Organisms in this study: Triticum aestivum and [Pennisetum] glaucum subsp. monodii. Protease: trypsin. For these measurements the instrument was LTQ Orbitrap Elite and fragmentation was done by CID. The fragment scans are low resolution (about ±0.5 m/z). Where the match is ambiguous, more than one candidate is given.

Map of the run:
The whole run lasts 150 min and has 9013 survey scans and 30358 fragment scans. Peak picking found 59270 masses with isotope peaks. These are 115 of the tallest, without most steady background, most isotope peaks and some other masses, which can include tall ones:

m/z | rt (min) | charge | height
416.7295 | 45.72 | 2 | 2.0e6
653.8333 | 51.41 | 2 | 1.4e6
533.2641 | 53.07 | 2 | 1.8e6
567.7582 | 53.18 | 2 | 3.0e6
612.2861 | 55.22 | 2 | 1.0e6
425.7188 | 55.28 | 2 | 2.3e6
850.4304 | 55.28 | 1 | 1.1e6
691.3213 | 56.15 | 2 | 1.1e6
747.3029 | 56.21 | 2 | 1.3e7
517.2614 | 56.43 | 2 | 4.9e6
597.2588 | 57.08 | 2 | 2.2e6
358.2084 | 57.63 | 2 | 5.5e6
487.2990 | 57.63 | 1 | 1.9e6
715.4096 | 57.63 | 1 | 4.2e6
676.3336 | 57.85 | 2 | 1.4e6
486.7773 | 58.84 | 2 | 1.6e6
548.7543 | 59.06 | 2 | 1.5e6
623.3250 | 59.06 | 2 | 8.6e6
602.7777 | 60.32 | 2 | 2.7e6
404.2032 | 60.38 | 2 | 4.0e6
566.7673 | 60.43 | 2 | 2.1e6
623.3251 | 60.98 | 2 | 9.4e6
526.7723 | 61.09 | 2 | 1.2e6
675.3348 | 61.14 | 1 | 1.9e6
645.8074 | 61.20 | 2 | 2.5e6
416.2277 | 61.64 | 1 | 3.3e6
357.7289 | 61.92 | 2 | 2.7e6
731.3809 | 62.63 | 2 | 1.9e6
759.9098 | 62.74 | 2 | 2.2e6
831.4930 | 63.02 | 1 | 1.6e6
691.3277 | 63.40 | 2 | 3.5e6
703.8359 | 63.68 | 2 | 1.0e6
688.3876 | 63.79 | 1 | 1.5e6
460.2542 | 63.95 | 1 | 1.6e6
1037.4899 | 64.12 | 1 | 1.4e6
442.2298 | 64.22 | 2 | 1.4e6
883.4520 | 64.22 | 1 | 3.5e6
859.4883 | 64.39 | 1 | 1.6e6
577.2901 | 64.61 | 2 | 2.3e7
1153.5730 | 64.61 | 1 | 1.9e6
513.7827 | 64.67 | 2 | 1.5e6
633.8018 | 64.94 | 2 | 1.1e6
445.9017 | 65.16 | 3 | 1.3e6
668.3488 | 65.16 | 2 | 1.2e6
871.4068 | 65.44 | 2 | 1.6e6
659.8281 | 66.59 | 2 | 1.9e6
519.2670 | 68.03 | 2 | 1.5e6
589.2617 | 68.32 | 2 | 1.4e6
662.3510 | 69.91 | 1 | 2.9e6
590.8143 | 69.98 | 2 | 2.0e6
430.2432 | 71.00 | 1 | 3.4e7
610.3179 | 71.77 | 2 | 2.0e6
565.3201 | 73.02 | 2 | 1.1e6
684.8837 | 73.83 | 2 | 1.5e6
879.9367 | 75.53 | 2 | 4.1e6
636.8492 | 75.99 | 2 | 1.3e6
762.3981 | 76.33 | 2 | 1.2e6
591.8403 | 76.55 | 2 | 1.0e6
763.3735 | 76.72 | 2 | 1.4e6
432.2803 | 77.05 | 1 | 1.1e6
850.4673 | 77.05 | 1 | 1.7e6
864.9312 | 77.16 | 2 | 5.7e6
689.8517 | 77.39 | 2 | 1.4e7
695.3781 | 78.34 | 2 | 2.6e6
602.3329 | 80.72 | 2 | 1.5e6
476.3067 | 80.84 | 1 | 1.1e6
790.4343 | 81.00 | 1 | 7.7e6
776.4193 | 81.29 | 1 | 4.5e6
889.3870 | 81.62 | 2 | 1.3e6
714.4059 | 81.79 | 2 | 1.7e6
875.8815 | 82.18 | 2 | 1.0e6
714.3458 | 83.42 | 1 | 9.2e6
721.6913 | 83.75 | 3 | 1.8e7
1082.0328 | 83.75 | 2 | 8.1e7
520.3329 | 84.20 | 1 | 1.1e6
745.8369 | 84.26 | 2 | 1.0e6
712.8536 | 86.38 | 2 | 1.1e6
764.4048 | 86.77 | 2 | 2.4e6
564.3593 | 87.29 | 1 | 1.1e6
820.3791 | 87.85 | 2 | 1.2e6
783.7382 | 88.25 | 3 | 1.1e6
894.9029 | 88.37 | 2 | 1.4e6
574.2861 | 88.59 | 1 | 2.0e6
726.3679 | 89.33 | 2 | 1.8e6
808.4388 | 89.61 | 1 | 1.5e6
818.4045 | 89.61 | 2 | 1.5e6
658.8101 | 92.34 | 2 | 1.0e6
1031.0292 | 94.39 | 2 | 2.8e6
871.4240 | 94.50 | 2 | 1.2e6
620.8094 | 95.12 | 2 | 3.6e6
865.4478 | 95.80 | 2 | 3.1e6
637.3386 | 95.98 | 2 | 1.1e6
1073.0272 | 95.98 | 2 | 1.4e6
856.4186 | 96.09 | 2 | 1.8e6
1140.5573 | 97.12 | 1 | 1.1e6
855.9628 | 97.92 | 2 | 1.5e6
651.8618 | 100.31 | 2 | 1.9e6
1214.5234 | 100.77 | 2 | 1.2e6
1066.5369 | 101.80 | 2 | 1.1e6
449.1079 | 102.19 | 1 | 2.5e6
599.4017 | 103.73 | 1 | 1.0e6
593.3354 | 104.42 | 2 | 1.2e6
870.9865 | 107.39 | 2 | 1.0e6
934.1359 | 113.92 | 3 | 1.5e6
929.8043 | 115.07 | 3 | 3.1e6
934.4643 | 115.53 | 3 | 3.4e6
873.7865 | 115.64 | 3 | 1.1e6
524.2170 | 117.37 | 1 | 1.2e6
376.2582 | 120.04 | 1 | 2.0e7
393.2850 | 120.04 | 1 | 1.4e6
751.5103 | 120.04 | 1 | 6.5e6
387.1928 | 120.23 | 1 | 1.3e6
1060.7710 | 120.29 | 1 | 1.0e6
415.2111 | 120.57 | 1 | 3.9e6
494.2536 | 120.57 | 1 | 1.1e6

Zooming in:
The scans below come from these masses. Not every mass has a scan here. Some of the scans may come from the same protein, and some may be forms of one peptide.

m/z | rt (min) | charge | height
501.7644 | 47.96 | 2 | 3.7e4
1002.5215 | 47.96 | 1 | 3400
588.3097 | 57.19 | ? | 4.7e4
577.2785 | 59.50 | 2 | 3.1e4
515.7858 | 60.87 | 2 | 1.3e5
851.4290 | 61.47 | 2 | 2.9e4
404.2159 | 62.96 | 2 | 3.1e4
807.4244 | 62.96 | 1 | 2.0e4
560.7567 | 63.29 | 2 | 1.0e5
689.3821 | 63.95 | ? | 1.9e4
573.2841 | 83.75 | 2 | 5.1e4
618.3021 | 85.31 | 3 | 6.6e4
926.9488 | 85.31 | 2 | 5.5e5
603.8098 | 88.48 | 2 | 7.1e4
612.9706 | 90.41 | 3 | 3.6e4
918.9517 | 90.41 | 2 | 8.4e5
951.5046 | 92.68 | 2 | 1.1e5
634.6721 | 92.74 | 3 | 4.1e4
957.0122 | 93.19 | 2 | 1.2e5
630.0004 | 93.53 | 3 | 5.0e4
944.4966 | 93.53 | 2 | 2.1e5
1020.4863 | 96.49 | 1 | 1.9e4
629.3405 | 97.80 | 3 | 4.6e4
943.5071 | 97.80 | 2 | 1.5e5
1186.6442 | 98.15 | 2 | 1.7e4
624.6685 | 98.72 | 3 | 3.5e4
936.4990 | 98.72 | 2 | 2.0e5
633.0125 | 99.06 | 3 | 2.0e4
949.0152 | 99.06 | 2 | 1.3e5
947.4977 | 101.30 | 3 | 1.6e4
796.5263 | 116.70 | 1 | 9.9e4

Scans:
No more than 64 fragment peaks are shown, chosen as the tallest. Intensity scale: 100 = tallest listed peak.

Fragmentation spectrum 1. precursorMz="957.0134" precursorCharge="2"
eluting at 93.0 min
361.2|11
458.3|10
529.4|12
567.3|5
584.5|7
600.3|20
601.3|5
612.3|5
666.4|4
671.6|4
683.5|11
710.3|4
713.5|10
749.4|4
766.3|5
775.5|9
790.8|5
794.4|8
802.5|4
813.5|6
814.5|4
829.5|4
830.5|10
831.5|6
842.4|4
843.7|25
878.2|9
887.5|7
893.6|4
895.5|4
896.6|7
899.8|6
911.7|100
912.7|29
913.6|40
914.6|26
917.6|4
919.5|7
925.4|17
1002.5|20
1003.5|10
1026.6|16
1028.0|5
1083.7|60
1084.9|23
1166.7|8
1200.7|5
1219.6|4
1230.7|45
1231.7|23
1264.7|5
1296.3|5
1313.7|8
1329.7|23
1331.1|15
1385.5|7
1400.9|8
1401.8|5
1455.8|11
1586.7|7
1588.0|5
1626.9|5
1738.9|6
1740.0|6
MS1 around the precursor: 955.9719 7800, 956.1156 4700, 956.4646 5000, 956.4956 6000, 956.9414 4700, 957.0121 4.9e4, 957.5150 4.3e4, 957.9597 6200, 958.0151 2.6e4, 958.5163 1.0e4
Best match: NIVGEAVM[+15.9949]GDPTLAAGLLR (prob. 0.99)
Protein: Peroxidase (CFC21_109610, A0A9R1ND05, Triticum aestivum)
Identified fragments: 458.3 = y4, 529.4 = y5, 567.3 = b6-NH3, 600.3 = y6, 601.3 = y6+i, 666.4 = b7-NH3, 683.5 = b7, 713.5 = y7, 802.5 = a8, 813.5 = b8-NH3, 830.5 = b8, 831.5 = b8+i, 843.7 = y17^2, 887.5 = b9, 893.6 = y9-H2O, 911.7 = y9, 912.7 = y9+i, 1002.5 = b10, 1003.5 = b10+i, 1026.6 = y10, 1083.7 = y11, 1200.7 = b12, 1230.7 = y12, 1231.7 = y12+i, 1313.7 = b13, 1329.7 = y13, 1400.9 = y14, 1401.8 = y14+i, 1455.8 = b15, 1738.9 = b18, 1740.0 = b18+i

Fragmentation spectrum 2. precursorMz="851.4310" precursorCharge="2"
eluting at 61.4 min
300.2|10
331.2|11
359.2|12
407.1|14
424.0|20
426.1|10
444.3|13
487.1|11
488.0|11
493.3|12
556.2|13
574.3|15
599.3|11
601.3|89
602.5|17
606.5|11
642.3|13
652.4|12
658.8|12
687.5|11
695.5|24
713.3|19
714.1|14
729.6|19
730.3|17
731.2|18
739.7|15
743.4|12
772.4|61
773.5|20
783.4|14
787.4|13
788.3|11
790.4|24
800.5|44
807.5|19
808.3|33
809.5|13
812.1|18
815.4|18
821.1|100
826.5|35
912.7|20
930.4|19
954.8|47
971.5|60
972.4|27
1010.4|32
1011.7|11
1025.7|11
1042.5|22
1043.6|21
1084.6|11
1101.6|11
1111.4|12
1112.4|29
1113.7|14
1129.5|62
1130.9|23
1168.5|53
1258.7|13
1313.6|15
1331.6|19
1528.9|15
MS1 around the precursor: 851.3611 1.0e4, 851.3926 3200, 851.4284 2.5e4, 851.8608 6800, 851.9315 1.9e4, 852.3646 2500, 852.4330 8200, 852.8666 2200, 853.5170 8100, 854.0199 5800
Best match: SGGELESAQAK[+43.0058]NQALR (prob. 0.90)
Protein: ATP citrate synthase (LOC123069747, A0A3B6FPH1, Triticum aestivum)
Identified fragments: 331.2 = b4, 359.2 = y3, 426.1 = b5-H2O, 444.3 = b5, 487.1 = y4, 601.3 = y5, 602.5 = y5+i, 642.3 = b7-H2O, 713.3 = b8-H2O, 731.2 = b8, 772.4 = y6, 773.5 = y6+i, 808.3 = y15^2, 826.5 = y7-NH3, 930.4 = b10, 971.5 = y8, 972.4 = y8+i, 1042.5 = y9, 1101.6 = b11, 1129.5 = y10, 1258.7 = y11

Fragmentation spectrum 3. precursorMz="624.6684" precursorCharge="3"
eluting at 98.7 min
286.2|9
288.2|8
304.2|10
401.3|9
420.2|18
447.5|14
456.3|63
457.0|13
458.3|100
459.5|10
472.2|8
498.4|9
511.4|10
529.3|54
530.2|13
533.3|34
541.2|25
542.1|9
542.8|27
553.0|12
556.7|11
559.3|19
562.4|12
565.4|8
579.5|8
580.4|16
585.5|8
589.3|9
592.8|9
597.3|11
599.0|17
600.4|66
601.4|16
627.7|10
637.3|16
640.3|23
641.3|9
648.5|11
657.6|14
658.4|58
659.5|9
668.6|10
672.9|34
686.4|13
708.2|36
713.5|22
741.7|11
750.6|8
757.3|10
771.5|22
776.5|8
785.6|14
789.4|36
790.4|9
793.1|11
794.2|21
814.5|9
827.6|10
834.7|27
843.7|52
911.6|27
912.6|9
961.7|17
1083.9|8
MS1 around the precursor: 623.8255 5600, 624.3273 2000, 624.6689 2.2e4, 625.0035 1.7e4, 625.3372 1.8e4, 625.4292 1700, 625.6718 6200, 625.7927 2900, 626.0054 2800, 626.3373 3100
Best match: SVVSDAVMGDPTLAAGLLR (prob. 0.99)
Protein: a variant or close relative of Peroxidase (CFC21_109610, A0A9R1ND05, Triticum aestivum)
Identified fragments: 286.2 = b3, 288.2 = y2, 401.3 = y3, 456.3 = y9^2, 458.3 = y4, 459.5 = y4+i, 472.2 = b10-H2O^2, 511.4 = y5-H2O, 529.3 = y5, 530.2 = y5+i, 533.3 = y11-H2O^2, 542.8 = y11^2, 559.3 = b6, 580.4 = b12^2, 600.4 = y6, 601.4 = y6+i, 637.3 = b13^2, 640.3 = b7-H2O, 641.3 = b7-H2O+i, 657.6 = y13^2, 658.4 = b7, 659.5 = b7+i, 708.2 = b15^2, 713.5 = y7, 750.6 = y15^2, 789.4 = b8, 790.4 = b8+i, 793.1 = b17^2, 794.2 = y16^2, 814.5 = y8, 843.7 = y17^2, 911.6 = y9, 912.6 = y9+i

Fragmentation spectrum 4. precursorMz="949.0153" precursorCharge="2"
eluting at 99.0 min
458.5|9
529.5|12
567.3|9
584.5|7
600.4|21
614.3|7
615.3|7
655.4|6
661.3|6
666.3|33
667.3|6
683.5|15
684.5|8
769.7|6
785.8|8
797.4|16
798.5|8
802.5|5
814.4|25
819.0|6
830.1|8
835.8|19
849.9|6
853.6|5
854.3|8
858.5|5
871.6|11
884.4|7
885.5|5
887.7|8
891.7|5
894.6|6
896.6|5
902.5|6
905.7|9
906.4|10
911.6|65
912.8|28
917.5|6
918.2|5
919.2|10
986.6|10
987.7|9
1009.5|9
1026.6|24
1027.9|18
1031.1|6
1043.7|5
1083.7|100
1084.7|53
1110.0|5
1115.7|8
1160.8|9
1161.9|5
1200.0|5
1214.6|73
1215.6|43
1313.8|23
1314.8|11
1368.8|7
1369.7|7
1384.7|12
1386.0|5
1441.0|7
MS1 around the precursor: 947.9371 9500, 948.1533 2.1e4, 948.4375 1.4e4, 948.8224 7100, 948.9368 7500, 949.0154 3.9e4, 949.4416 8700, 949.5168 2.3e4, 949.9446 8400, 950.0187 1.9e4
Against scan 1, this peptide measures about 16.00 Da lighter. The peaks in common include scan 1's b7, y4, y5, y6, y9, y10 and y11. Moved by the same mass: that scan's b8 to 814.4, b9 to 871.6, b10 to 986.6, y12 to 1214.6, y13 to 1313.8.
Best match: NIVGEAVMGDPTLAAGLLR (prob. 0.99)
Protein: Peroxidase (CFC21_109610, A0A9R1ND05, Triticum aestivum)
Identified fragments: 458.5 = y4, 529.5 = y5, 567.3 = b6-NH3, 584.5 = b6, 600.4 = y6, 655.4 = a7, 666.3 = b7-NH3, 667.3 = b7-NH3+i, 683.5 = b7, 684.5 = b7+i, 797.4 = b8-NH3, 798.5 = b8-NH3+i, 814.4 = b8, 835.8 = y17^2, 853.6 = b9-H2O, 871.6 = b9, 894.6 = y9-NH3, 911.6 = y9, 912.8 = y9+i, 986.6 = b10, 1026.6 = y10, 1083.7 = y11, 1084.7 = y11+i, 1214.6 = y12, 1215.6 = y12+i, 1313.8 = y13, 1314.8 = y13+i, 1368.8 = b14, 1369.7 = b14+i, 1384.7 = y14

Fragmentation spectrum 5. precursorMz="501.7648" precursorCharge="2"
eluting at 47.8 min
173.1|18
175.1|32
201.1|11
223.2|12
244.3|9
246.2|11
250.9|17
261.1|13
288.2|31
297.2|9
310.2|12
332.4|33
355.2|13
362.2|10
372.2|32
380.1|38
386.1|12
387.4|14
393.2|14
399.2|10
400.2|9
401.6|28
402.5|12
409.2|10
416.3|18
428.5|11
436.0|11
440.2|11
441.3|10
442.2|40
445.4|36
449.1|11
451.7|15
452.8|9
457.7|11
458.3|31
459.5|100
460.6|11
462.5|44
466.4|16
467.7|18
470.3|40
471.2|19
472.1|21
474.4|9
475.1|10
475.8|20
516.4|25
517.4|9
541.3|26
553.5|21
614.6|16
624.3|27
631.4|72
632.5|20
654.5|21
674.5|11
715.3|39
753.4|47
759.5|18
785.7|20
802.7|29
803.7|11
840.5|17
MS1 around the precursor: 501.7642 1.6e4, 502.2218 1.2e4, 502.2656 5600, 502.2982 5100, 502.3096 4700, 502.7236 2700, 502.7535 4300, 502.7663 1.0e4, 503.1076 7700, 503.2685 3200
Best match: AEK[+43.0058]DALANK (prob. 0.90)
Protein: Peroxidase (CFC21_109610, A0A9R1ND05, Triticum aestivum)
Identified fragments: 173.1 = a2, 201.1 = b2, 244.3 = y2-NH3 or b4^2, 261.1 = y2, 332.4 = y3, 355.2 = b3-NH3, 372.2 = b3, 445.4 = y4, 466.4 = y8^2, 516.4 = y5, 517.4 = y5+i, 541.3 = b5-NH3, 631.4 = y6, 632.5 = y6+i, 654.5 = b6-NH3, 802.7 = y7, 803.7 = y7+i

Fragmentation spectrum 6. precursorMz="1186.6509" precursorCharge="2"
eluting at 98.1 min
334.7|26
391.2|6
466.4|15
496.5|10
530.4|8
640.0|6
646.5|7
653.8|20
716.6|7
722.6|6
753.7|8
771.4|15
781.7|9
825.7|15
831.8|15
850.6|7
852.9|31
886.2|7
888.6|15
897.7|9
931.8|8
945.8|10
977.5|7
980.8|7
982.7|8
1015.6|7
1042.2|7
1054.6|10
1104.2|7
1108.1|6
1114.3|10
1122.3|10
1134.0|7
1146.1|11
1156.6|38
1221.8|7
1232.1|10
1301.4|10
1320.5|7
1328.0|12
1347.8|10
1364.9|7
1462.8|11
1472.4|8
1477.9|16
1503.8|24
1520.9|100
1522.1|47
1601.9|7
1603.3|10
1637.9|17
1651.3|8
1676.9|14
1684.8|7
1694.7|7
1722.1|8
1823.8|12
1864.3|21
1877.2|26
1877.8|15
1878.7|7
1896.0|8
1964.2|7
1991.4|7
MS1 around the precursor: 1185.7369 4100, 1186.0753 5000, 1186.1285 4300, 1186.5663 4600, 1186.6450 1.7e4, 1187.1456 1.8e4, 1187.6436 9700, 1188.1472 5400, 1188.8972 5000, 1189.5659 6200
Best match: VVAIIAEGVPESDAK[+43.0058]QLISYAR (prob. 0.40) or none of these (prob. 0.60)
Protein: ATP citrate synthase (LOC123069747, A0A3B6FPH1, Triticum aestivum), if the peptide is right
Identified fragments: 496.5 = b5 or y4, 722.6 = y6, 753.7 = b8, 850.6 = y7, 852.9 = b9, 931.8 = b10-H2O, 982.7 = b19^2, 1503.8 = y13-NH3, 1520.9 = y13, 1601.9 = y14-H2O, 1651.3 = b16, 1676.9 = y15, 1877.2 = b18 or y17, 1964.2 = b19

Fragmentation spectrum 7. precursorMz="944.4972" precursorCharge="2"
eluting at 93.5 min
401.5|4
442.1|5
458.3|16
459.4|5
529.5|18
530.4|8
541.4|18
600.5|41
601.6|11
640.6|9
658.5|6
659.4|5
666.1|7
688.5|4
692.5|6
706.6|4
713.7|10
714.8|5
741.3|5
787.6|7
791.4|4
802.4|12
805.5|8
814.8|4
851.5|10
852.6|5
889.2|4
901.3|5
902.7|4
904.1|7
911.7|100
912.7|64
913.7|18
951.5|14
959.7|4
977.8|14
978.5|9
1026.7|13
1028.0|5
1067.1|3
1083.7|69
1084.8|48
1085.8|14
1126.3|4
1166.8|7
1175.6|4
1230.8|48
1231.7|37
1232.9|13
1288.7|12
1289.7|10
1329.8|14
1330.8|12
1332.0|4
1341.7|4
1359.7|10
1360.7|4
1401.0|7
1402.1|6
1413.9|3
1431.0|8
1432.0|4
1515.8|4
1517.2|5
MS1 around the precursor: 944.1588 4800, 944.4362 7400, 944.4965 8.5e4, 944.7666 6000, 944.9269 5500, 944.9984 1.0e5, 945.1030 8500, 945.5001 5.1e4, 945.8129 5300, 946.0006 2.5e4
Compared with scan 3, the neutral mass is about 16.00 Da heavier. Shared peaks include scan 3's b7, y3, y4, y5, y6, y7 and y9. Shifted by that mass, divided by the ion's charge: scan 3's b8 to 805.5, y16^2 to 802.4, y17^2 to 851.5.
Best match: SVVSDAVM[+15.9949]GDPTLAAGLLR (prob. 0.99)
Protein: a variant or close relative of Peroxidase (CFC21_109610, A0A9R1ND05, Triticum aestivum)
Identified fragments: 401.5 = y3, 458.3 = y4, 459.4 = y4+i, 529.5 = y5, 530.4 = y5+i, 541.4 = b6-H2O, 600.5 = y6, 601.6 = y6+i, 658.5 = b7, 713.7 = y7, 714.8 = y7+i, 787.6 = b8-H2O, 802.4 = y16^2, 805.5 = b8, 851.5 = y17^2, 911.7 = y9, 912.7 = y9+i, 1026.7 = y10, 1083.7 = y11, 1084.8 = y11+i, 1175.6 = b12, 1230.8 = y12, 1231.7 = y12+i, 1288.7 = b13, 1289.7 = b13+i, 1329.8 = y13, 1330.8 = y13+i, 1341.7 = b14-H2O, 1359.7 = b14, 1360.7 = b14+i, 1431.0 = b15, 1432.0 = b15+i, 1515.8 = y15

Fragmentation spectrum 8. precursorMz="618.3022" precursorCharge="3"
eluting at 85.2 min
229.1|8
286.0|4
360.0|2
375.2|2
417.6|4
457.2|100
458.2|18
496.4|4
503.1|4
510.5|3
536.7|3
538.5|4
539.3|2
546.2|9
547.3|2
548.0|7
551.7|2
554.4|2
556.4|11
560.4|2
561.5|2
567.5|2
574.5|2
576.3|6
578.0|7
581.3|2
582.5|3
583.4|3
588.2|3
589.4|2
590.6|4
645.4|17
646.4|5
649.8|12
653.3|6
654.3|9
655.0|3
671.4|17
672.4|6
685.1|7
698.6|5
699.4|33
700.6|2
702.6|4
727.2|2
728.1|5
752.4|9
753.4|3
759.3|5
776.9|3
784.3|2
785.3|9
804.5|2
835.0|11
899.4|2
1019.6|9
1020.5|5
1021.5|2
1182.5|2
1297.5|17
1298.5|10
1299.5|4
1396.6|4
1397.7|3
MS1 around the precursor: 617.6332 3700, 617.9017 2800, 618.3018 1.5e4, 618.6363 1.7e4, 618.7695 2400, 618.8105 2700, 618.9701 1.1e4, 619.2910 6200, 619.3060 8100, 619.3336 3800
Best match: DAVLM[+15.9949]VGGPYYDVPQGR (prob. 0.99)
Protein: Peroxidase (CFC21_109610, A0A9R1ND05, Triticum aestivum)
Identified fragments: 457.2 = y4, 458.2 = y4+i, 546.2 = b5, 547.3 = b5+i, 548.0 = y9^2, 556.4 = y5, 576.3 = y10^2, 645.4 = b6, 646.4 = b6+i, 653.3 = y6-H2O, 654.3 = y12^2 or y6-NH3, 671.4 = y6, 672.4 = y6+i, 728.1 = y13^2, 759.3 = b8, 1019.6 = b10, 1020.5 = b10+i, 1182.5 = b11, 1297.5 = b12, 1298.5 = b12+i, 1396.6 = b13, 1397.7 = b13+i

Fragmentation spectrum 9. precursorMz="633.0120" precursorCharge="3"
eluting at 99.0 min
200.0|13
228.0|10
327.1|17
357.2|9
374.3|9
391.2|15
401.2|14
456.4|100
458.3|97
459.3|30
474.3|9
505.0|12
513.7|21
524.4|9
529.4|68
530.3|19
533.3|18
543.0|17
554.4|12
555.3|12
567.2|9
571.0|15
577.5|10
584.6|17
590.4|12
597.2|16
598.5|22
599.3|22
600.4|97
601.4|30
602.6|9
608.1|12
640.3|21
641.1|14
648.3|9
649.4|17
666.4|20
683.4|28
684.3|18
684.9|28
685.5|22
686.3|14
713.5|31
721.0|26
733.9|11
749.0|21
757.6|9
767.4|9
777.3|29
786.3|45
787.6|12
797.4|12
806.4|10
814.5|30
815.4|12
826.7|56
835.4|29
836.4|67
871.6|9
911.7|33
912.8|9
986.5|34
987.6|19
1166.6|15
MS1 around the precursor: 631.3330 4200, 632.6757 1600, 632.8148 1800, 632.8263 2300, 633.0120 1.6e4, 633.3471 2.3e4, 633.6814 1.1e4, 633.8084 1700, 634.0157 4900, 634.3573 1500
Same neutral mass as scan 4, at another charge and at about the same time. The peaks in common include scan 4's b7, b9, b10, y4, y5, y6, y9 and y17^2.
Best match: NIVGEAVMGDPTLAAGLLR (prob. 0.99)
Protein: Peroxidase (CFC21_109610, A0A9R1ND05, Triticum aestivum)
Identified fragments: 357.2 = y7^2, 401.2 = y3, 456.4 = y9^2, 458.3 = y4, 459.3 = y4+i, 513.7 = y10^2, 529.4 = y5, 530.3 = y5+i, 533.3 = b11-H2O^2 or y11-H2O^2, 600.4 = y6, 601.4 = y6+i, 608.1 = y12^2, 640.3 = b13-H2O^2, 649.4 = b13^2, 666.4 = b7-NH3, 683.4 = b7, 684.9 = b14^2, 713.5 = y7, 757.6 = y15^2, 786.3 = y16^2, 797.4 = b8-NH3, 814.5 = b8 or y8, 826.7 = y17-H2O^2, 835.4 = y17^2, 871.6 = b9, 911.7 = y9, 912.8 = y9+i, 986.5 = b10, 987.6 = b10+i

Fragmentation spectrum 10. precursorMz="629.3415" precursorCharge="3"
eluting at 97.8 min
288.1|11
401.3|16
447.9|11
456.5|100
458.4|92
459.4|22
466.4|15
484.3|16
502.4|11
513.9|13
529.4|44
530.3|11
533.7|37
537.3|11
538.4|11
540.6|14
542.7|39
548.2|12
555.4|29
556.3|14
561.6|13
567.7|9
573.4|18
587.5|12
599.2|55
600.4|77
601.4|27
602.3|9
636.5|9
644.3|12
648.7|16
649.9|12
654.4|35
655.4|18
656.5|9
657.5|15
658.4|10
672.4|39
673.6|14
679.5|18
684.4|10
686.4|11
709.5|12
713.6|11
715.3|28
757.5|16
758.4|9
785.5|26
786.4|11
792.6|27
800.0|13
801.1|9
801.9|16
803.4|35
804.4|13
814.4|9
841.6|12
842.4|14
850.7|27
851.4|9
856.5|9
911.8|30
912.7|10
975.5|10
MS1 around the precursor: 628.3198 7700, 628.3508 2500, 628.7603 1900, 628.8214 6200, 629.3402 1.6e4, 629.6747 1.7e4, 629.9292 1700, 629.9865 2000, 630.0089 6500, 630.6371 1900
Best match: SVVSEAVMGDPTLAAGLLR (prob. 0.99)
Protein: a variant or close relative of Peroxidase (CFC21_109610, A0A9R1ND05, Triticum aestivum)
Identified fragments: 288.1 = y2, 401.3 = y3, 456.5 = y9^2, 458.4 = y4, 459.4 = y4+i, 484.3 = b5-H2O, 502.4 = b5, 513.9 = y10^2, 529.4 = y5, 530.3 = y5+i, 542.7 = y11^2, 555.4 = b6-H2O, 556.3 = b6-H2O+i, 573.4 = b6, 587.5 = b12^2, 600.4 = y6, 601.4 = y6+i, 654.4 = b7-H2O, 655.4 = b7-H2O+i, 657.5 = y13^2, 672.4 = b7, 673.6 = b7+i, 679.5 = b14^2, 713.6 = y7, 757.5 = y15^2, 800.0 = b17^2, 803.4 = b8, 804.4 = b8+i, 850.7 = y17^2, 856.5 = b18^2, 975.5 = b10

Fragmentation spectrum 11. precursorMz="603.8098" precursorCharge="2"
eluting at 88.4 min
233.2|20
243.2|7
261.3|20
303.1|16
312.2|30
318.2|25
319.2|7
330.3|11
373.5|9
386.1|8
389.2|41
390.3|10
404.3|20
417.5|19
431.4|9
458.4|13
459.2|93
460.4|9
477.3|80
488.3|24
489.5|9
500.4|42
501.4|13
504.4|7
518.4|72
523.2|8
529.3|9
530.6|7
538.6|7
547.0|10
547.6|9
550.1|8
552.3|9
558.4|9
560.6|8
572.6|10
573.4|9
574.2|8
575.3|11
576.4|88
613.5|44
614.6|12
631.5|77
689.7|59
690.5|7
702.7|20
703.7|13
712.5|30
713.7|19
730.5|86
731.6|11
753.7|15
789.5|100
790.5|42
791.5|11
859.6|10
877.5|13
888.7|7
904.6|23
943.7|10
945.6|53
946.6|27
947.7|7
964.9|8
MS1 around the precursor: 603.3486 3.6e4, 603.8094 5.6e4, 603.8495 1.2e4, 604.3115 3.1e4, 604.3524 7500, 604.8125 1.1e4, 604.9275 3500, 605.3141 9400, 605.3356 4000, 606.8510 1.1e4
Best match: [+42.0106]-AESFVLNTGAR (prob. 0.99)
Protein: NADP-dependent oxidoreductase domain-containing protein (LOC123093541, A0A3B5YZS5, Triticum aestivum)
Identified fragments: 243.2 = b2, 303.1 = y3, 312.2 = b3-H2O, 330.3 = b3, 404.3 = y4, 459.2 = b4-H2O, 460.4 = b4-H2O+i, 477.3 = b4, 518.4 = y5, 538.6 = y10-H2O^2, 547.6 = y10^2, 558.4 = b5-H2O, 576.4 = b5, 631.5 = y6, 712.5 = y7-H2O, 730.5 = y7, 731.6 = y7+i, 877.5 = y8, 904.6 = b8

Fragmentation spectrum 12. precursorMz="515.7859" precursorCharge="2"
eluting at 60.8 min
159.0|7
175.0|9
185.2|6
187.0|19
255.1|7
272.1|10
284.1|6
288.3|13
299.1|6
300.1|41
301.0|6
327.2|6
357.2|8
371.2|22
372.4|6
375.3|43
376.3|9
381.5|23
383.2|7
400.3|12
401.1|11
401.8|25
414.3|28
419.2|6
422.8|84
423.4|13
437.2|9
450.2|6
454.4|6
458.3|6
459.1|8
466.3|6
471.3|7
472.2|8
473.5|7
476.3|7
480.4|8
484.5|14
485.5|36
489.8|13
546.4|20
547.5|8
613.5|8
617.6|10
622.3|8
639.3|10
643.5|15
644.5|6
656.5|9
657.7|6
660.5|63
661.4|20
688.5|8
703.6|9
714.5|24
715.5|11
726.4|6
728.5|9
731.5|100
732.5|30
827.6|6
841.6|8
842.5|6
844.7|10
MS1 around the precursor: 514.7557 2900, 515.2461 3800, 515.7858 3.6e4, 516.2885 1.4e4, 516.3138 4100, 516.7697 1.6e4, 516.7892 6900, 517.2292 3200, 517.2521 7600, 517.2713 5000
Best match: DALANK[+43.0058]SLR (prob. 0.90)
Protein: Peroxidase (CFC21_109610, A0A9R1ND05, Triticum aestivum)
Identified fragments: 187.0 = b2, 288.3 = y2, 300.1 = b3, 371.2 = b4, 372.4 = b4+i, 375.3 = y3, 376.3 = y3+i, 422.8 = y7^2, 458.3 = y8^2, 546.4 = y4, 547.5 = y4+i, 639.3 = b6-NH3, 656.5 = b6, 660.5 = y5, 661.4 = y5+i, 714.5 = y6-NH3, 715.5 = y6-NH3+i, 726.4 = b7-NH3, 731.5 = y6, 732.5 = y6+i, 827.6 = y7-NH3, 844.7 = y7

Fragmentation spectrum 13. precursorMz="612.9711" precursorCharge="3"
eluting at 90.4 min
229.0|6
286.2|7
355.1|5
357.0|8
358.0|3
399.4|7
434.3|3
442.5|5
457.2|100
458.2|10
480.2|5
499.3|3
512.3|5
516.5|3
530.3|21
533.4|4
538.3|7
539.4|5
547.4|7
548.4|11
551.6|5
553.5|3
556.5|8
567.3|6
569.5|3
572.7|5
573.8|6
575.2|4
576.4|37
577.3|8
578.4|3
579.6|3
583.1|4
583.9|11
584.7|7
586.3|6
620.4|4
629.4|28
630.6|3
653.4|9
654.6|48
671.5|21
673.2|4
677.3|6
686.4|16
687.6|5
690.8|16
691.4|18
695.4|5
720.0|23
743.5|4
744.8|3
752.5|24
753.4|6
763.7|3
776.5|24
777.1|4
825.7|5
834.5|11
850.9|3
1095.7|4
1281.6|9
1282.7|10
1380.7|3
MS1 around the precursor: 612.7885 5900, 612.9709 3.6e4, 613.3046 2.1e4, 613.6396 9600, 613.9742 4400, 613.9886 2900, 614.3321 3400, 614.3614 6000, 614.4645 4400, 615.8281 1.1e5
Compared with scan 8, the neutral mass is about 15.99 Da lighter. Recurring here: scan 8's y4, y5, y6 and y10^2. Moved by the same mass: scan 8's b5 to 530.3, b6 to 629.4, b8 to 743.5, b12 to 1281.6, b13 to 1380.7.
Best match: DAVLMVGGPYYDVPQGR (prob. 0.99)
Protein: Peroxidase (CFC21_109610, A0A9R1ND05, Triticum aestivum)
Identified fragments: 286.2 = b3, 399.4 = b4, 457.2 = y4, 458.2 = y4+i, 499.3 = y8^2, 512.3 = b5-H2O, 530.3 = b5, 556.5 = y5, 576.4 = y10^2, 583.9 = b11^2, 629.4 = b6, 630.6 = b6+i, 653.4 = y6-H2O, 654.6 = y12^2, 671.5 = y6, 686.4 = b7, 687.6 = b7+i, 690.8 = b13^2, 720.0 = y13^2, 743.5 = b8, 776.5 = y14^2, 834.5 = y7, 1281.6 = b12, 1380.7 = b13

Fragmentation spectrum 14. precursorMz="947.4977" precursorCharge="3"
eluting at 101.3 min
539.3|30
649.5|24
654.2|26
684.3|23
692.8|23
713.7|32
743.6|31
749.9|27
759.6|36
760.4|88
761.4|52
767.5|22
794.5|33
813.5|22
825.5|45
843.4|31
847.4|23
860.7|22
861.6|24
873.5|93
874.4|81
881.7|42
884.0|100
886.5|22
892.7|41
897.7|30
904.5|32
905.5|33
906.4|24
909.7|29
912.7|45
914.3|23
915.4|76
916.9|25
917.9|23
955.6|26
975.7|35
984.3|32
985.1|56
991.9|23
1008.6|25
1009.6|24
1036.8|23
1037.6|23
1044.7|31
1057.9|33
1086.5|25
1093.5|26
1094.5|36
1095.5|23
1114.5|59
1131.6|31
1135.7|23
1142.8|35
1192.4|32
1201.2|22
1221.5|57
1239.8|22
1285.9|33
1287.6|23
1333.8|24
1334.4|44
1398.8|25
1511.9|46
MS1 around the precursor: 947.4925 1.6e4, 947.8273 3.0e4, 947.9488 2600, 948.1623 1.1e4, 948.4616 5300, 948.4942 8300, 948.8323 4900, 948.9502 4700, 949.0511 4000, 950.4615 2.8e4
Best match: VVQLVNTASDEELLSQGLALNDDLQR (prob. 0.99)
Protein: VHS domain-containing protein (CFC21_040746, A0A9R1JTA9, Triticum aestivum)
Identified fragments: 539.3 = b5, 760.4 = y6, 761.4 = y6+i, 825.5 = b8, 843.4 = y15^2, 873.5 = y7, 892.7 = b17^2, 912.7 = b9, 975.7 = b19-H2O^2, 1008.6 = y18^2, 1057.9 = y9, 1094.5 = y20^2, 1114.5 = y10, 1201.2 = y22^2, 1285.9 = b12, 1333.8 = b25^2, 1398.8 = b13, 1511.9 = b14

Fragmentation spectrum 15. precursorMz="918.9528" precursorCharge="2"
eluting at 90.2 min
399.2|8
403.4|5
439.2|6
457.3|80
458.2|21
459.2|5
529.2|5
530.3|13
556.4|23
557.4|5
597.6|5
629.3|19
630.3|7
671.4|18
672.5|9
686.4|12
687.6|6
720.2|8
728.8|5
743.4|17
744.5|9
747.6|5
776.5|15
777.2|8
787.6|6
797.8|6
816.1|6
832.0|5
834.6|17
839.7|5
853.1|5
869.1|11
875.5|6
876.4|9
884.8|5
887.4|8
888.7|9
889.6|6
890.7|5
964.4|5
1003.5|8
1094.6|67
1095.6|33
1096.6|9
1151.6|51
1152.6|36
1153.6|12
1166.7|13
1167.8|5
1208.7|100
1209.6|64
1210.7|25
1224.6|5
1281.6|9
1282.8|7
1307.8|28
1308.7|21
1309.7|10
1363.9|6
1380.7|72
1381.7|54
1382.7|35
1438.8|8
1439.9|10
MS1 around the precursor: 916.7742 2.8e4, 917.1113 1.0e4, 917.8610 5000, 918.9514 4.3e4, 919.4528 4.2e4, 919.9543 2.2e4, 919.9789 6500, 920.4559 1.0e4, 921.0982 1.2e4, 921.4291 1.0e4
The same neutral mass as scan 13, at another charge and at about the same time. The peaks in common include that scan's b8, b12, b13, y4, y5, y6, y7 and y14^2.
Best match: DAVLMVGGPYYDVPQGR (prob. 0.99)
Protein: Peroxidase (CFC21_109610, A0A9R1ND05, Triticum aestivum)
Identified fragments: 399.2 = b4, 457.3 = y4, 458.2 = y4+i, 530.3 = b5, 556.4 = y5, 557.4 = y5+i, 629.3 = b6, 630.3 = b6+i, 671.4 = y6, 672.5 = y6+i, 686.4 = b7, 743.4 = b8, 744.5 = b8+i, 776.5 = y14^2, 834.6 = y7, 1003.5 = b10, 1094.6 = y9, 1095.6 = y9+i, 1151.6 = y10, 1152.6 = y10+i, 1166.7 = b11, 1167.8 = b11+i, 1208.7 = y11, 1209.6 = y11+i, 1281.6 = b12, 1307.8 = y12, 1308.7 = y12+i, 1380.7 = b13, 1381.7 = b13+i, 1438.8 = y13

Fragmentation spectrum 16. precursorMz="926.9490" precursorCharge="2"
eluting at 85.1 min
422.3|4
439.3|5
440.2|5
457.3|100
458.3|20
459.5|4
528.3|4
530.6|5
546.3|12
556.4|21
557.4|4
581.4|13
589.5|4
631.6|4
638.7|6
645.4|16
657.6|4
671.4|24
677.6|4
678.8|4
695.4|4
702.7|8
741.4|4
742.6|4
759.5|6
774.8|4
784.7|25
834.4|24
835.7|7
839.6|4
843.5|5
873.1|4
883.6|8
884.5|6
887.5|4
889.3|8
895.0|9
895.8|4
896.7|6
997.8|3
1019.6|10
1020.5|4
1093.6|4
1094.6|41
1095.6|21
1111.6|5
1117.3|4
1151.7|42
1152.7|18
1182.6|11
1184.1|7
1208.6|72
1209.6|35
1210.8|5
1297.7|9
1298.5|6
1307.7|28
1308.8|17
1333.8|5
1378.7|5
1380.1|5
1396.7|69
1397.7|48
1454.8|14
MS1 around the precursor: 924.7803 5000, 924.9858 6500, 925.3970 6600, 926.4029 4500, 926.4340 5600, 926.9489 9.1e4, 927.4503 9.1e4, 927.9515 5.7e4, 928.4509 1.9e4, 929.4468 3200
Same neutral mass as scan 8, in a different charge state and at about the same time. Recurring here: that scan's b8, b10, b11, b12, b13, y4, y5 and y6.
Best match: DAVLM[+15.9949]VGGPYYDVPQGR (prob. 0.99)
Protein: Peroxidase (CFC21_109610, A0A9R1ND05, Triticum aestivum)
Identified fragments: 439.3 = y4-H2O, 457.3 = y4, 458.3 = y4+i, 528.3 = b5-H2O, 546.3 = b5, 556.4 = y5, 557.4 = y5+i, 645.4 = b6, 671.4 = y6, 741.4 = b8-H2O, 759.5 = b8, 784.7 = y14^2, 834.4 = y7, 1019.6 = b10, 1020.5 = b10+i, 1094.6 = y9, 1095.6 = y9+i, 1151.7 = y10, 1152.7 = y10+i, 1182.6 = b11, 1208.6 = y11, 1209.6 = y11+i, 1297.7 = b12, 1298.5 = b12+i, 1307.7 = y12, 1308.8 = y12+i, 1378.7 = b13-H2O, 1396.7 = b13, 1397.7 = b13+i, 1454.8 = y13

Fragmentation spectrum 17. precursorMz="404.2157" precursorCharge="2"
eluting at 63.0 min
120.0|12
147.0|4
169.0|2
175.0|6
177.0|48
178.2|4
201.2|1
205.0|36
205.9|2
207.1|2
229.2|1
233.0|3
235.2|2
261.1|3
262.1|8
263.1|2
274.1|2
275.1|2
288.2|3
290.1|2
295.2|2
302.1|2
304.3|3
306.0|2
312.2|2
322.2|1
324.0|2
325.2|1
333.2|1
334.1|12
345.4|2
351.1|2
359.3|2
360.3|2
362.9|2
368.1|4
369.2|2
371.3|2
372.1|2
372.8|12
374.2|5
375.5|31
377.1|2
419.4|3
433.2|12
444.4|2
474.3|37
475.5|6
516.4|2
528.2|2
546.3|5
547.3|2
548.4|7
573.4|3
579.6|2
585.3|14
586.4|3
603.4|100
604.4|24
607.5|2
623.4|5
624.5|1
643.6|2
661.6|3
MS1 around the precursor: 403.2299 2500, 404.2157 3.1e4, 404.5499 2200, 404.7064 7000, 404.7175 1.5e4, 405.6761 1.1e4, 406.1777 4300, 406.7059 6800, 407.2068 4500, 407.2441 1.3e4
Best match: GFEVIDK (prob. 0.98)
Protein: Peroxidase (CFC21_109610, A0A9R1ND05, Triticum aestivum)
Identified fragments: 120.0 = immonium F, 147.0 = y1, 177.0 = a2, 205.0 = b2, 262.1 = y2, 302.1 = y5^2, 306.0 = a3, 334.1 = b3, 375.5 = y6^2 or y3, 433.2 = b4, 474.3 = y4, 475.5 = y4+i, 546.3 = b5, 585.3 = y5-H2O, 603.4 = y5, 604.4 = y5+i

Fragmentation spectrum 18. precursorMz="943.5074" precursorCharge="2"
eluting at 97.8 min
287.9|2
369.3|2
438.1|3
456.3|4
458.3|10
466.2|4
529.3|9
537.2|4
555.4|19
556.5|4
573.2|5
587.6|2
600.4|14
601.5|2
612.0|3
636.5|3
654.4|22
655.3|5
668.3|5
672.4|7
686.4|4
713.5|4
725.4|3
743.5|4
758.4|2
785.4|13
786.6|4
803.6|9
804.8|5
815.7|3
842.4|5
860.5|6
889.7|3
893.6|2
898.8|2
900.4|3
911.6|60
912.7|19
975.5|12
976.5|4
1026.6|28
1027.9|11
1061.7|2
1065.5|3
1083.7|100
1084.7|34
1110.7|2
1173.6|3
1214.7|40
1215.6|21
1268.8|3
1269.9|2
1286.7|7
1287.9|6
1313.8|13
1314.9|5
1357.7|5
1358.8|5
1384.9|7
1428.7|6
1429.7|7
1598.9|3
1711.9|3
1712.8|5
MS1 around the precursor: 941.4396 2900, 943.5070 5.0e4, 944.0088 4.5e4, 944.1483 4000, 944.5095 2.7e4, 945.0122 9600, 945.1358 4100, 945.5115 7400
Same neutral mass as scan 10, at another charge and at about the same time. Shared peaks include scan 10's b7, b8, b10, y4, y5, y6, y7 and y9^2.
Best match: SVVSEAVMGDPTLAAGLLR (prob. 0.99)
Protein: a variant or close relative of Peroxidase (CFC21_109610, A0A9R1ND05, Triticum aestivum)
Identified fragments: 456.3 = y9^2, 458.3 = y4, 529.3 = y5, 555.4 = b6-H2O, 556.5 = b6-H2O+i, 573.2 = b6, 600.4 = y6, 601.5 = y6+i, 654.4 = b7-H2O, 655.3 = b7-H2O+i, 672.4 = b7, 713.5 = y7, 785.4 = b8-H2O, 786.6 = b8-H2O+i, 803.6 = b8, 804.8 = b8+i, 842.4 = b9-H2O, 860.5 = b9, 893.6 = y9-H2O, 911.6 = y9, 912.7 = y9+i, 975.5 = b10, 976.5 = b10+i, 1026.6 = y10, 1083.7 = y11, 1084.7 = y11+i, 1173.6 = b12, 1214.7 = y12, 1215.6 = y12+i, 1268.8 = b13-H2O, 1269.9 = b13-H2O+i, 1286.7 = b13, 1287.9 = b13+i, 1313.8 = y13, 1314.9 = y13+i, 1357.7 = b14, 1384.9 = y14, 1428.7 = b15, 1598.9 = b17, 1711.9 = b18

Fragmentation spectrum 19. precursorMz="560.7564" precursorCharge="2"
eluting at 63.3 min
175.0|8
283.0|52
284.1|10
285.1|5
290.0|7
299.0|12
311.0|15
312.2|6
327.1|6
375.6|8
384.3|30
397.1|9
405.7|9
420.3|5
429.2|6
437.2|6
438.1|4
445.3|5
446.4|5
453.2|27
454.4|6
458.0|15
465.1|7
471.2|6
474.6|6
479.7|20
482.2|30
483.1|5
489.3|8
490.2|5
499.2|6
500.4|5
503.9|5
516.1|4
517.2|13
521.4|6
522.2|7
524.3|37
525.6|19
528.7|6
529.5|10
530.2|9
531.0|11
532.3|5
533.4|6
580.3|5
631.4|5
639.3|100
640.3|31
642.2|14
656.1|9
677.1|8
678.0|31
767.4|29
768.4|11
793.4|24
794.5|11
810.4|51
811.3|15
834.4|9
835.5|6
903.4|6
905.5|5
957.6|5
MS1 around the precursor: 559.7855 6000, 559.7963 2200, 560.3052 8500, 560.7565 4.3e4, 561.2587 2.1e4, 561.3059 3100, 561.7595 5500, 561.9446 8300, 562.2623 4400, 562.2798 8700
Best match: YFK[+43.0058]DAYDR (prob. 0.90)
Protein: ATP citrate synthase (LOC123069747, A0A3B6FPH1, Triticum aestivum)
Identified fragments: 175.0 = y1, 283.0 = a2, 311.0 = b2, 405.7 = y6^2, 453.2 = y3, 482.2 = b3, 483.1 = b3+i, 524.3 = y4, 580.3 = b4-NH3, 639.3 = y5, 640.3 = y5+i, 793.4 = y6-NH3, 794.5 = y6-NH3+i, 810.4 = y6, 811.3 = y6+i, 957.6 = y7

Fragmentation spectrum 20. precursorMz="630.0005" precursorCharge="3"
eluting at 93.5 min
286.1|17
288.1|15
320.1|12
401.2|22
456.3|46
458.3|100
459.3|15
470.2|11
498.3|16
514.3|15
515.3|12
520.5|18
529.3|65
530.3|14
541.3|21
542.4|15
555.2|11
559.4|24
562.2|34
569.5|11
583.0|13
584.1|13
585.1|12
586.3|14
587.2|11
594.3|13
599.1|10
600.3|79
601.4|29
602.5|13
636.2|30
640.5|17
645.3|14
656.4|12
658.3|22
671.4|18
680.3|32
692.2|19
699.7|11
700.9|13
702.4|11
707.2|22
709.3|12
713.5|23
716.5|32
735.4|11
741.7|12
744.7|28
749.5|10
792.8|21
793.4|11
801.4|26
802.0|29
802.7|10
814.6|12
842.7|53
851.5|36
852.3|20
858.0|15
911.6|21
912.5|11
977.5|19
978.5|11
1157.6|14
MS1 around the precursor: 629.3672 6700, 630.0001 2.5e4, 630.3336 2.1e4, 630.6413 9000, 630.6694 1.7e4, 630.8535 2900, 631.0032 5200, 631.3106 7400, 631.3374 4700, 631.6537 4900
The same neutral mass as scan 7, at another charge and at about the same time. The peaks in common include scan 7's y3, y4, y5, y6, y7, y9, y16^2 and y17^2.
Best match: SVVSDAVM[+15.9949]GDPTLAAGLLR (prob. 0.99)
Protein: a variant or close relative of Peroxidase (CFC21_109610, A0A9R1ND05, Triticum aestivum)
Identified fragments: 286.1 = b3, 288.1 = y2, 401.2 = y3, 456.3 = y9^2, 458.3 = y4, 459.3 = y4+i, 470.2 = b5-H2O, 529.3 = y5, 530.3 = y5+i, 541.3 = b6-H2O, 559.4 = b6, 600.3 = y6, 601.4 = y6+i, 658.3 = b7, 680.3 = b14^2, 700.9 = y14^2, 713.5 = y7, 802.0 = y16^2, 814.6 = y8, 851.5 = y17^2, 911.6 = y9, 912.5 = y9+i

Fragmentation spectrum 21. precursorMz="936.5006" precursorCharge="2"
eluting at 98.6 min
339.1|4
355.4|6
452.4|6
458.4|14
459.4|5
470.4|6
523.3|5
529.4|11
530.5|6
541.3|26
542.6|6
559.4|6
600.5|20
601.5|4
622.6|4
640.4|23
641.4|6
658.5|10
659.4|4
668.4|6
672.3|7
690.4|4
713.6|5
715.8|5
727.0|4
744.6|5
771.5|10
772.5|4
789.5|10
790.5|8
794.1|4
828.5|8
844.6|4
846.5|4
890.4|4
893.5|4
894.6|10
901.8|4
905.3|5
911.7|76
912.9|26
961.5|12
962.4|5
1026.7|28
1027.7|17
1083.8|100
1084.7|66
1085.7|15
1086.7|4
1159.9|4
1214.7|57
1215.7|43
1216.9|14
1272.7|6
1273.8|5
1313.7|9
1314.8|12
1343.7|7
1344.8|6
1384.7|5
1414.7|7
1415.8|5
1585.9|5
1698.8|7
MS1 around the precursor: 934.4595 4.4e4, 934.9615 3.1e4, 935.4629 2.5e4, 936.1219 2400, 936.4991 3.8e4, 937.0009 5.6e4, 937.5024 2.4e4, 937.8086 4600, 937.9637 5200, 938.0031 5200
Same neutral mass as scan 3, at another charge and at about the same time. The peaks in common include that scan's b8, y4, y5, y6, y7, y9, y11^2 and y16^2.
Best match: SVVSDAVMGDPTLAAGLLR (prob. 0.99)
Protein: a variant or close relative of Peroxidase (CFC21_109610, A0A9R1ND05, Triticum aestivum)
Identified fragments: 355.4 = b4-H2O, 458.4 = y4, 459.4 = y4+i, 470.4 = b5-H2O, 529.4 = y5, 541.3 = b6-H2O, 542.6 = y11^2, 559.4 = b6, 600.5 = y6, 601.5 = y6+i, 640.4 = b7-H2O, 658.5 = b7, 659.4 = b7+i, 713.6 = y7, 771.5 = b8-H2O, 772.5 = b8-H2O+i, 789.5 = b8, 794.1 = y16^2, 828.5 = b9-H2O, 846.5 = b9, 894.6 = y9-NH3, 911.7 = y9, 912.9 = y9+i, 961.5 = b10, 962.4 = b10+i, 1026.7 = y10, 1027.7 = y10+i, 1083.8 = y11, 1084.7 = y11+i, 1214.7 = y12, 1215.7 = y12+i, 1272.7 = b13, 1273.8 = b13+i, 1313.7 = y13, 1343.7 = b14, 1344.8 = b14+i, 1414.7 = b15, 1415.8 = b15+i

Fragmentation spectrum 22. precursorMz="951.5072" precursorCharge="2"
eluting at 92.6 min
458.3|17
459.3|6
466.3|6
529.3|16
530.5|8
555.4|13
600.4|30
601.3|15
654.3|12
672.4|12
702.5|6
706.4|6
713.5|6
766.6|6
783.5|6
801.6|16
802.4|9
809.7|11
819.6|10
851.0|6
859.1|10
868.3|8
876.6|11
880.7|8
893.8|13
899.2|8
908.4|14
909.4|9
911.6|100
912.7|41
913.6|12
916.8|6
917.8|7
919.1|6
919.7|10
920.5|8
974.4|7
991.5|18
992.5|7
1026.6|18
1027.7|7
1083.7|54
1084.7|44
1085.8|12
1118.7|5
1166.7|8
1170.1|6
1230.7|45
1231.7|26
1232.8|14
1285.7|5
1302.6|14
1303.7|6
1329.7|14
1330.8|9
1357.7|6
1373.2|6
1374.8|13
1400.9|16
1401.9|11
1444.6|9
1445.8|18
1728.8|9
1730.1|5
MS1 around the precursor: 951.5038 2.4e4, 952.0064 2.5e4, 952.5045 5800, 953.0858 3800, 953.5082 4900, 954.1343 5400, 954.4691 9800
Against scan 10, this peptide measures about 16.00 Da heavier. Shared peaks include that scan's b7, y4, y5, y6 and y7. Moved by the same mass: scan 10's b8 to 819.6, b10 to 991.5.
Best match: SVVSEAVM[+15.9949]GDPTLAAGLLR (prob. 0.99)
Protein: a variant or close relative of Peroxidase (CFC21_109610, A0A9R1ND05, Triticum aestivum)
Identified fragments: 458.3 = y4, 459.3 = y4+i, 529.3 = y5, 555.4 = b6-H2O, 600.4 = y6, 601.3 = y6+i, 654.3 = b7-H2O, 672.4 = b7, 713.5 = y7, 819.6 = b8, 899.2 = y18-H2O^2, 911.6 = y9, 912.7 = y9+i, 991.5 = b10, 992.5 = b10+i, 1026.6 = y10, 1027.7 = y10+i, 1083.7 = y11, 1084.7 = y11+i, 1230.7 = y12, 1231.7 = y12+i, 1285.7 = b13-NH3, 1302.6 = b13, 1303.7 = b13+i, 1329.7 = y13, 1330.8 = y13+i, 1400.9 = y14, 1401.9 = y14+i, 1444.6 = b15

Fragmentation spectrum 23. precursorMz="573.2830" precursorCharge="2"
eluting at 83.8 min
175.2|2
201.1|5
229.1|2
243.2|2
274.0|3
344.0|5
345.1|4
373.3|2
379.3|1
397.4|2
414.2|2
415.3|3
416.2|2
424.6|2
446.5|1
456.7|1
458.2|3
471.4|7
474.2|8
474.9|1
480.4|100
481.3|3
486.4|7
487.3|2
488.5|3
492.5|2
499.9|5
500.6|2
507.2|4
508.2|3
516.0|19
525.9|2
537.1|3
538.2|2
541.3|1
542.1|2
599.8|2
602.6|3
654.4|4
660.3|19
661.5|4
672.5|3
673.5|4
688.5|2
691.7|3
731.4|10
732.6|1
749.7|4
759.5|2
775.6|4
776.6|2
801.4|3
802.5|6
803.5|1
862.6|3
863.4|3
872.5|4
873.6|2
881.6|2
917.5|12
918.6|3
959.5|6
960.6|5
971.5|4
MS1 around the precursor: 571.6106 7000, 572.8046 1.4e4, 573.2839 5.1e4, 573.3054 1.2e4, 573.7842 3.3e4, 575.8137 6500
Best match: DIDAAWEAVR (prob. 0.99)
Protein: 2-isopropylmalate synthase (LOC123111229, A0A3B6LJ99, Triticum aestivum)
Identified fragments: 201.1 = a2, 229.1 = b2, 274.0 = y2, 344.0 = b3, 415.3 = b4, 458.2 = a5, 474.2 = y4, 486.4 = b5, 487.3 = b5+i, 516.0 = y9^2, 654.4 = b6-H2O, 660.3 = y5, 661.5 = y5+i, 672.5 = b6, 731.4 = y6, 801.4 = b7, 802.5 = y7, 803.5 = y7+i, 872.5 = b8, 873.6 = b8+i, 917.5 = y8, 918.6 = y8+i, 971.5 = b9

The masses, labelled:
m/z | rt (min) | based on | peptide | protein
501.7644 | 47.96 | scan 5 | AEK[+43.0058]DALANK | Peroxidase (A0A9R1ND05)
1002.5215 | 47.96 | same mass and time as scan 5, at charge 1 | AEK[+43.0058]DALANK | Peroxidase (A0A9R1ND05)
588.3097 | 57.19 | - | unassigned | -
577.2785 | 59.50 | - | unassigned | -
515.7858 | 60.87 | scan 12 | DALANK[+43.0058]SLR | Peroxidase (A0A9R1ND05)
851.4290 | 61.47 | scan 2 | SGGELESAQAK[+43.0058]NQALR | ATP citrate synthase (A0A3B6FPH1)
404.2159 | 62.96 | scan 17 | GFEVIDK | Peroxidase (A0A9R1ND05)
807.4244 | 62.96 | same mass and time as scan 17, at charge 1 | GFEVIDK | Peroxidase (A0A9R1ND05)
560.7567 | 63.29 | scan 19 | YFK[+43.0058]DAYDR | ATP citrate synthase (A0A3B6FPH1)
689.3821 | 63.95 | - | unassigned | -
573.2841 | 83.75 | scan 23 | DIDAAWEAVR | 2-isopropylmalate synthase (A0A3B6LJ99)
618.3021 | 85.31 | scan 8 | DAVLM[+15.9949]VGGPYYDVPQGR | Peroxidase (A0A9R1ND05)
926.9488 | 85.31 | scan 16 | DAVLM[+15.9949]VGGPYYDVPQGR | Peroxidase (A0A9R1ND05)
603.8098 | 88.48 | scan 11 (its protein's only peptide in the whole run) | [+42.0106]-AESFVLNTGAR | NADP-dependent oxidoreductase domain-containing protein (A0A3B5YZS5) (rests on one peptide)
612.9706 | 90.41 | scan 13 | DAVLMVGGPYYDVPQGR | Peroxidase (A0A9R1ND05)
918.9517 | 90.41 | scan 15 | DAVLMVGGPYYDVPQGR | Peroxidase (A0A9R1ND05)
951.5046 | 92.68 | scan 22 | SVVSEAVM[+15.9949]GDPTLAAGLLR | a variant or close relative of Peroxidase (A0A9R1ND05)
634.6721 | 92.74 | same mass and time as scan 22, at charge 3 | SVVSEAVM[+15.9949]GDPTLAAGLLR | a variant or close relative of Peroxidase (A0A9R1ND05)
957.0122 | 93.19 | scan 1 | NIVGEAVM[+15.9949]GDPTLAAGLLR | Peroxidase (A0A9R1ND05)
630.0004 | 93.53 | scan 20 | SVVSDAVM[+15.9949]GDPTLAAGLLR | a variant or close relative of Peroxidase (A0A9R1ND05)
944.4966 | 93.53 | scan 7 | SVVSDAVM[+15.9949]GDPTLAAGLLR | a variant or close relative of Peroxidase (A0A9R1ND05)
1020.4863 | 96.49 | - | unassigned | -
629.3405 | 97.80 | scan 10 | SVVSEAVMGDPTLAAGLLR | a variant or close relative of Peroxidase (A0A9R1ND05)
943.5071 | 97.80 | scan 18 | SVVSEAVMGDPTLAAGLLR | a variant or close relative of Peroxidase (A0A9R1ND05)
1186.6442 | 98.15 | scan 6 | VVAIIAEGVPESDAK[+43.0058]QLISYAR (only a guess) | ATP citrate synthase (A0A3B6FPH1), if the peptide is right
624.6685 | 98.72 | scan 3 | SVVSDAVMGDPTLAAGLLR | a variant or close relative of Peroxidase (A0A9R1ND05)
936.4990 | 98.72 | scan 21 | SVVSDAVMGDPTLAAGLLR | a variant or close relative of Peroxidase (A0A9R1ND05)
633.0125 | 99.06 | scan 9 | NIVGEAVMGDPTLAAGLLR | Peroxidase (A0A9R1ND05)
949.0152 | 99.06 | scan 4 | NIVGEAVMGDPTLAAGLLR | Peroxidase (A0A9R1ND05)
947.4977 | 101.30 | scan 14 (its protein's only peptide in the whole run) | VVQLVNTASDEELLSQGLALNDDLQR | VHS domain-containing protein (A0A9R1JTA9) (rests on one peptide)
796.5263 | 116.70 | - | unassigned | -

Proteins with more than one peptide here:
- Scans 1, 3, 4, 5, 7, 8, 9, 10, 12, 13, 15, 16, 17, 18, 20, 21 and 22: 7 peptides of Peroxidase (CFC21_109610, A0A9R1ND05, Triticum aestivum) or of its close relatives.
- Scans 2 and 19: 2 peptides of ATP citrate synthase (LOC123069747, A0A3B6FPH1, Triticum aestivum). These scans cover residues 283-298 and 463-470 of its 613 residues. Scan 6 may belong here too.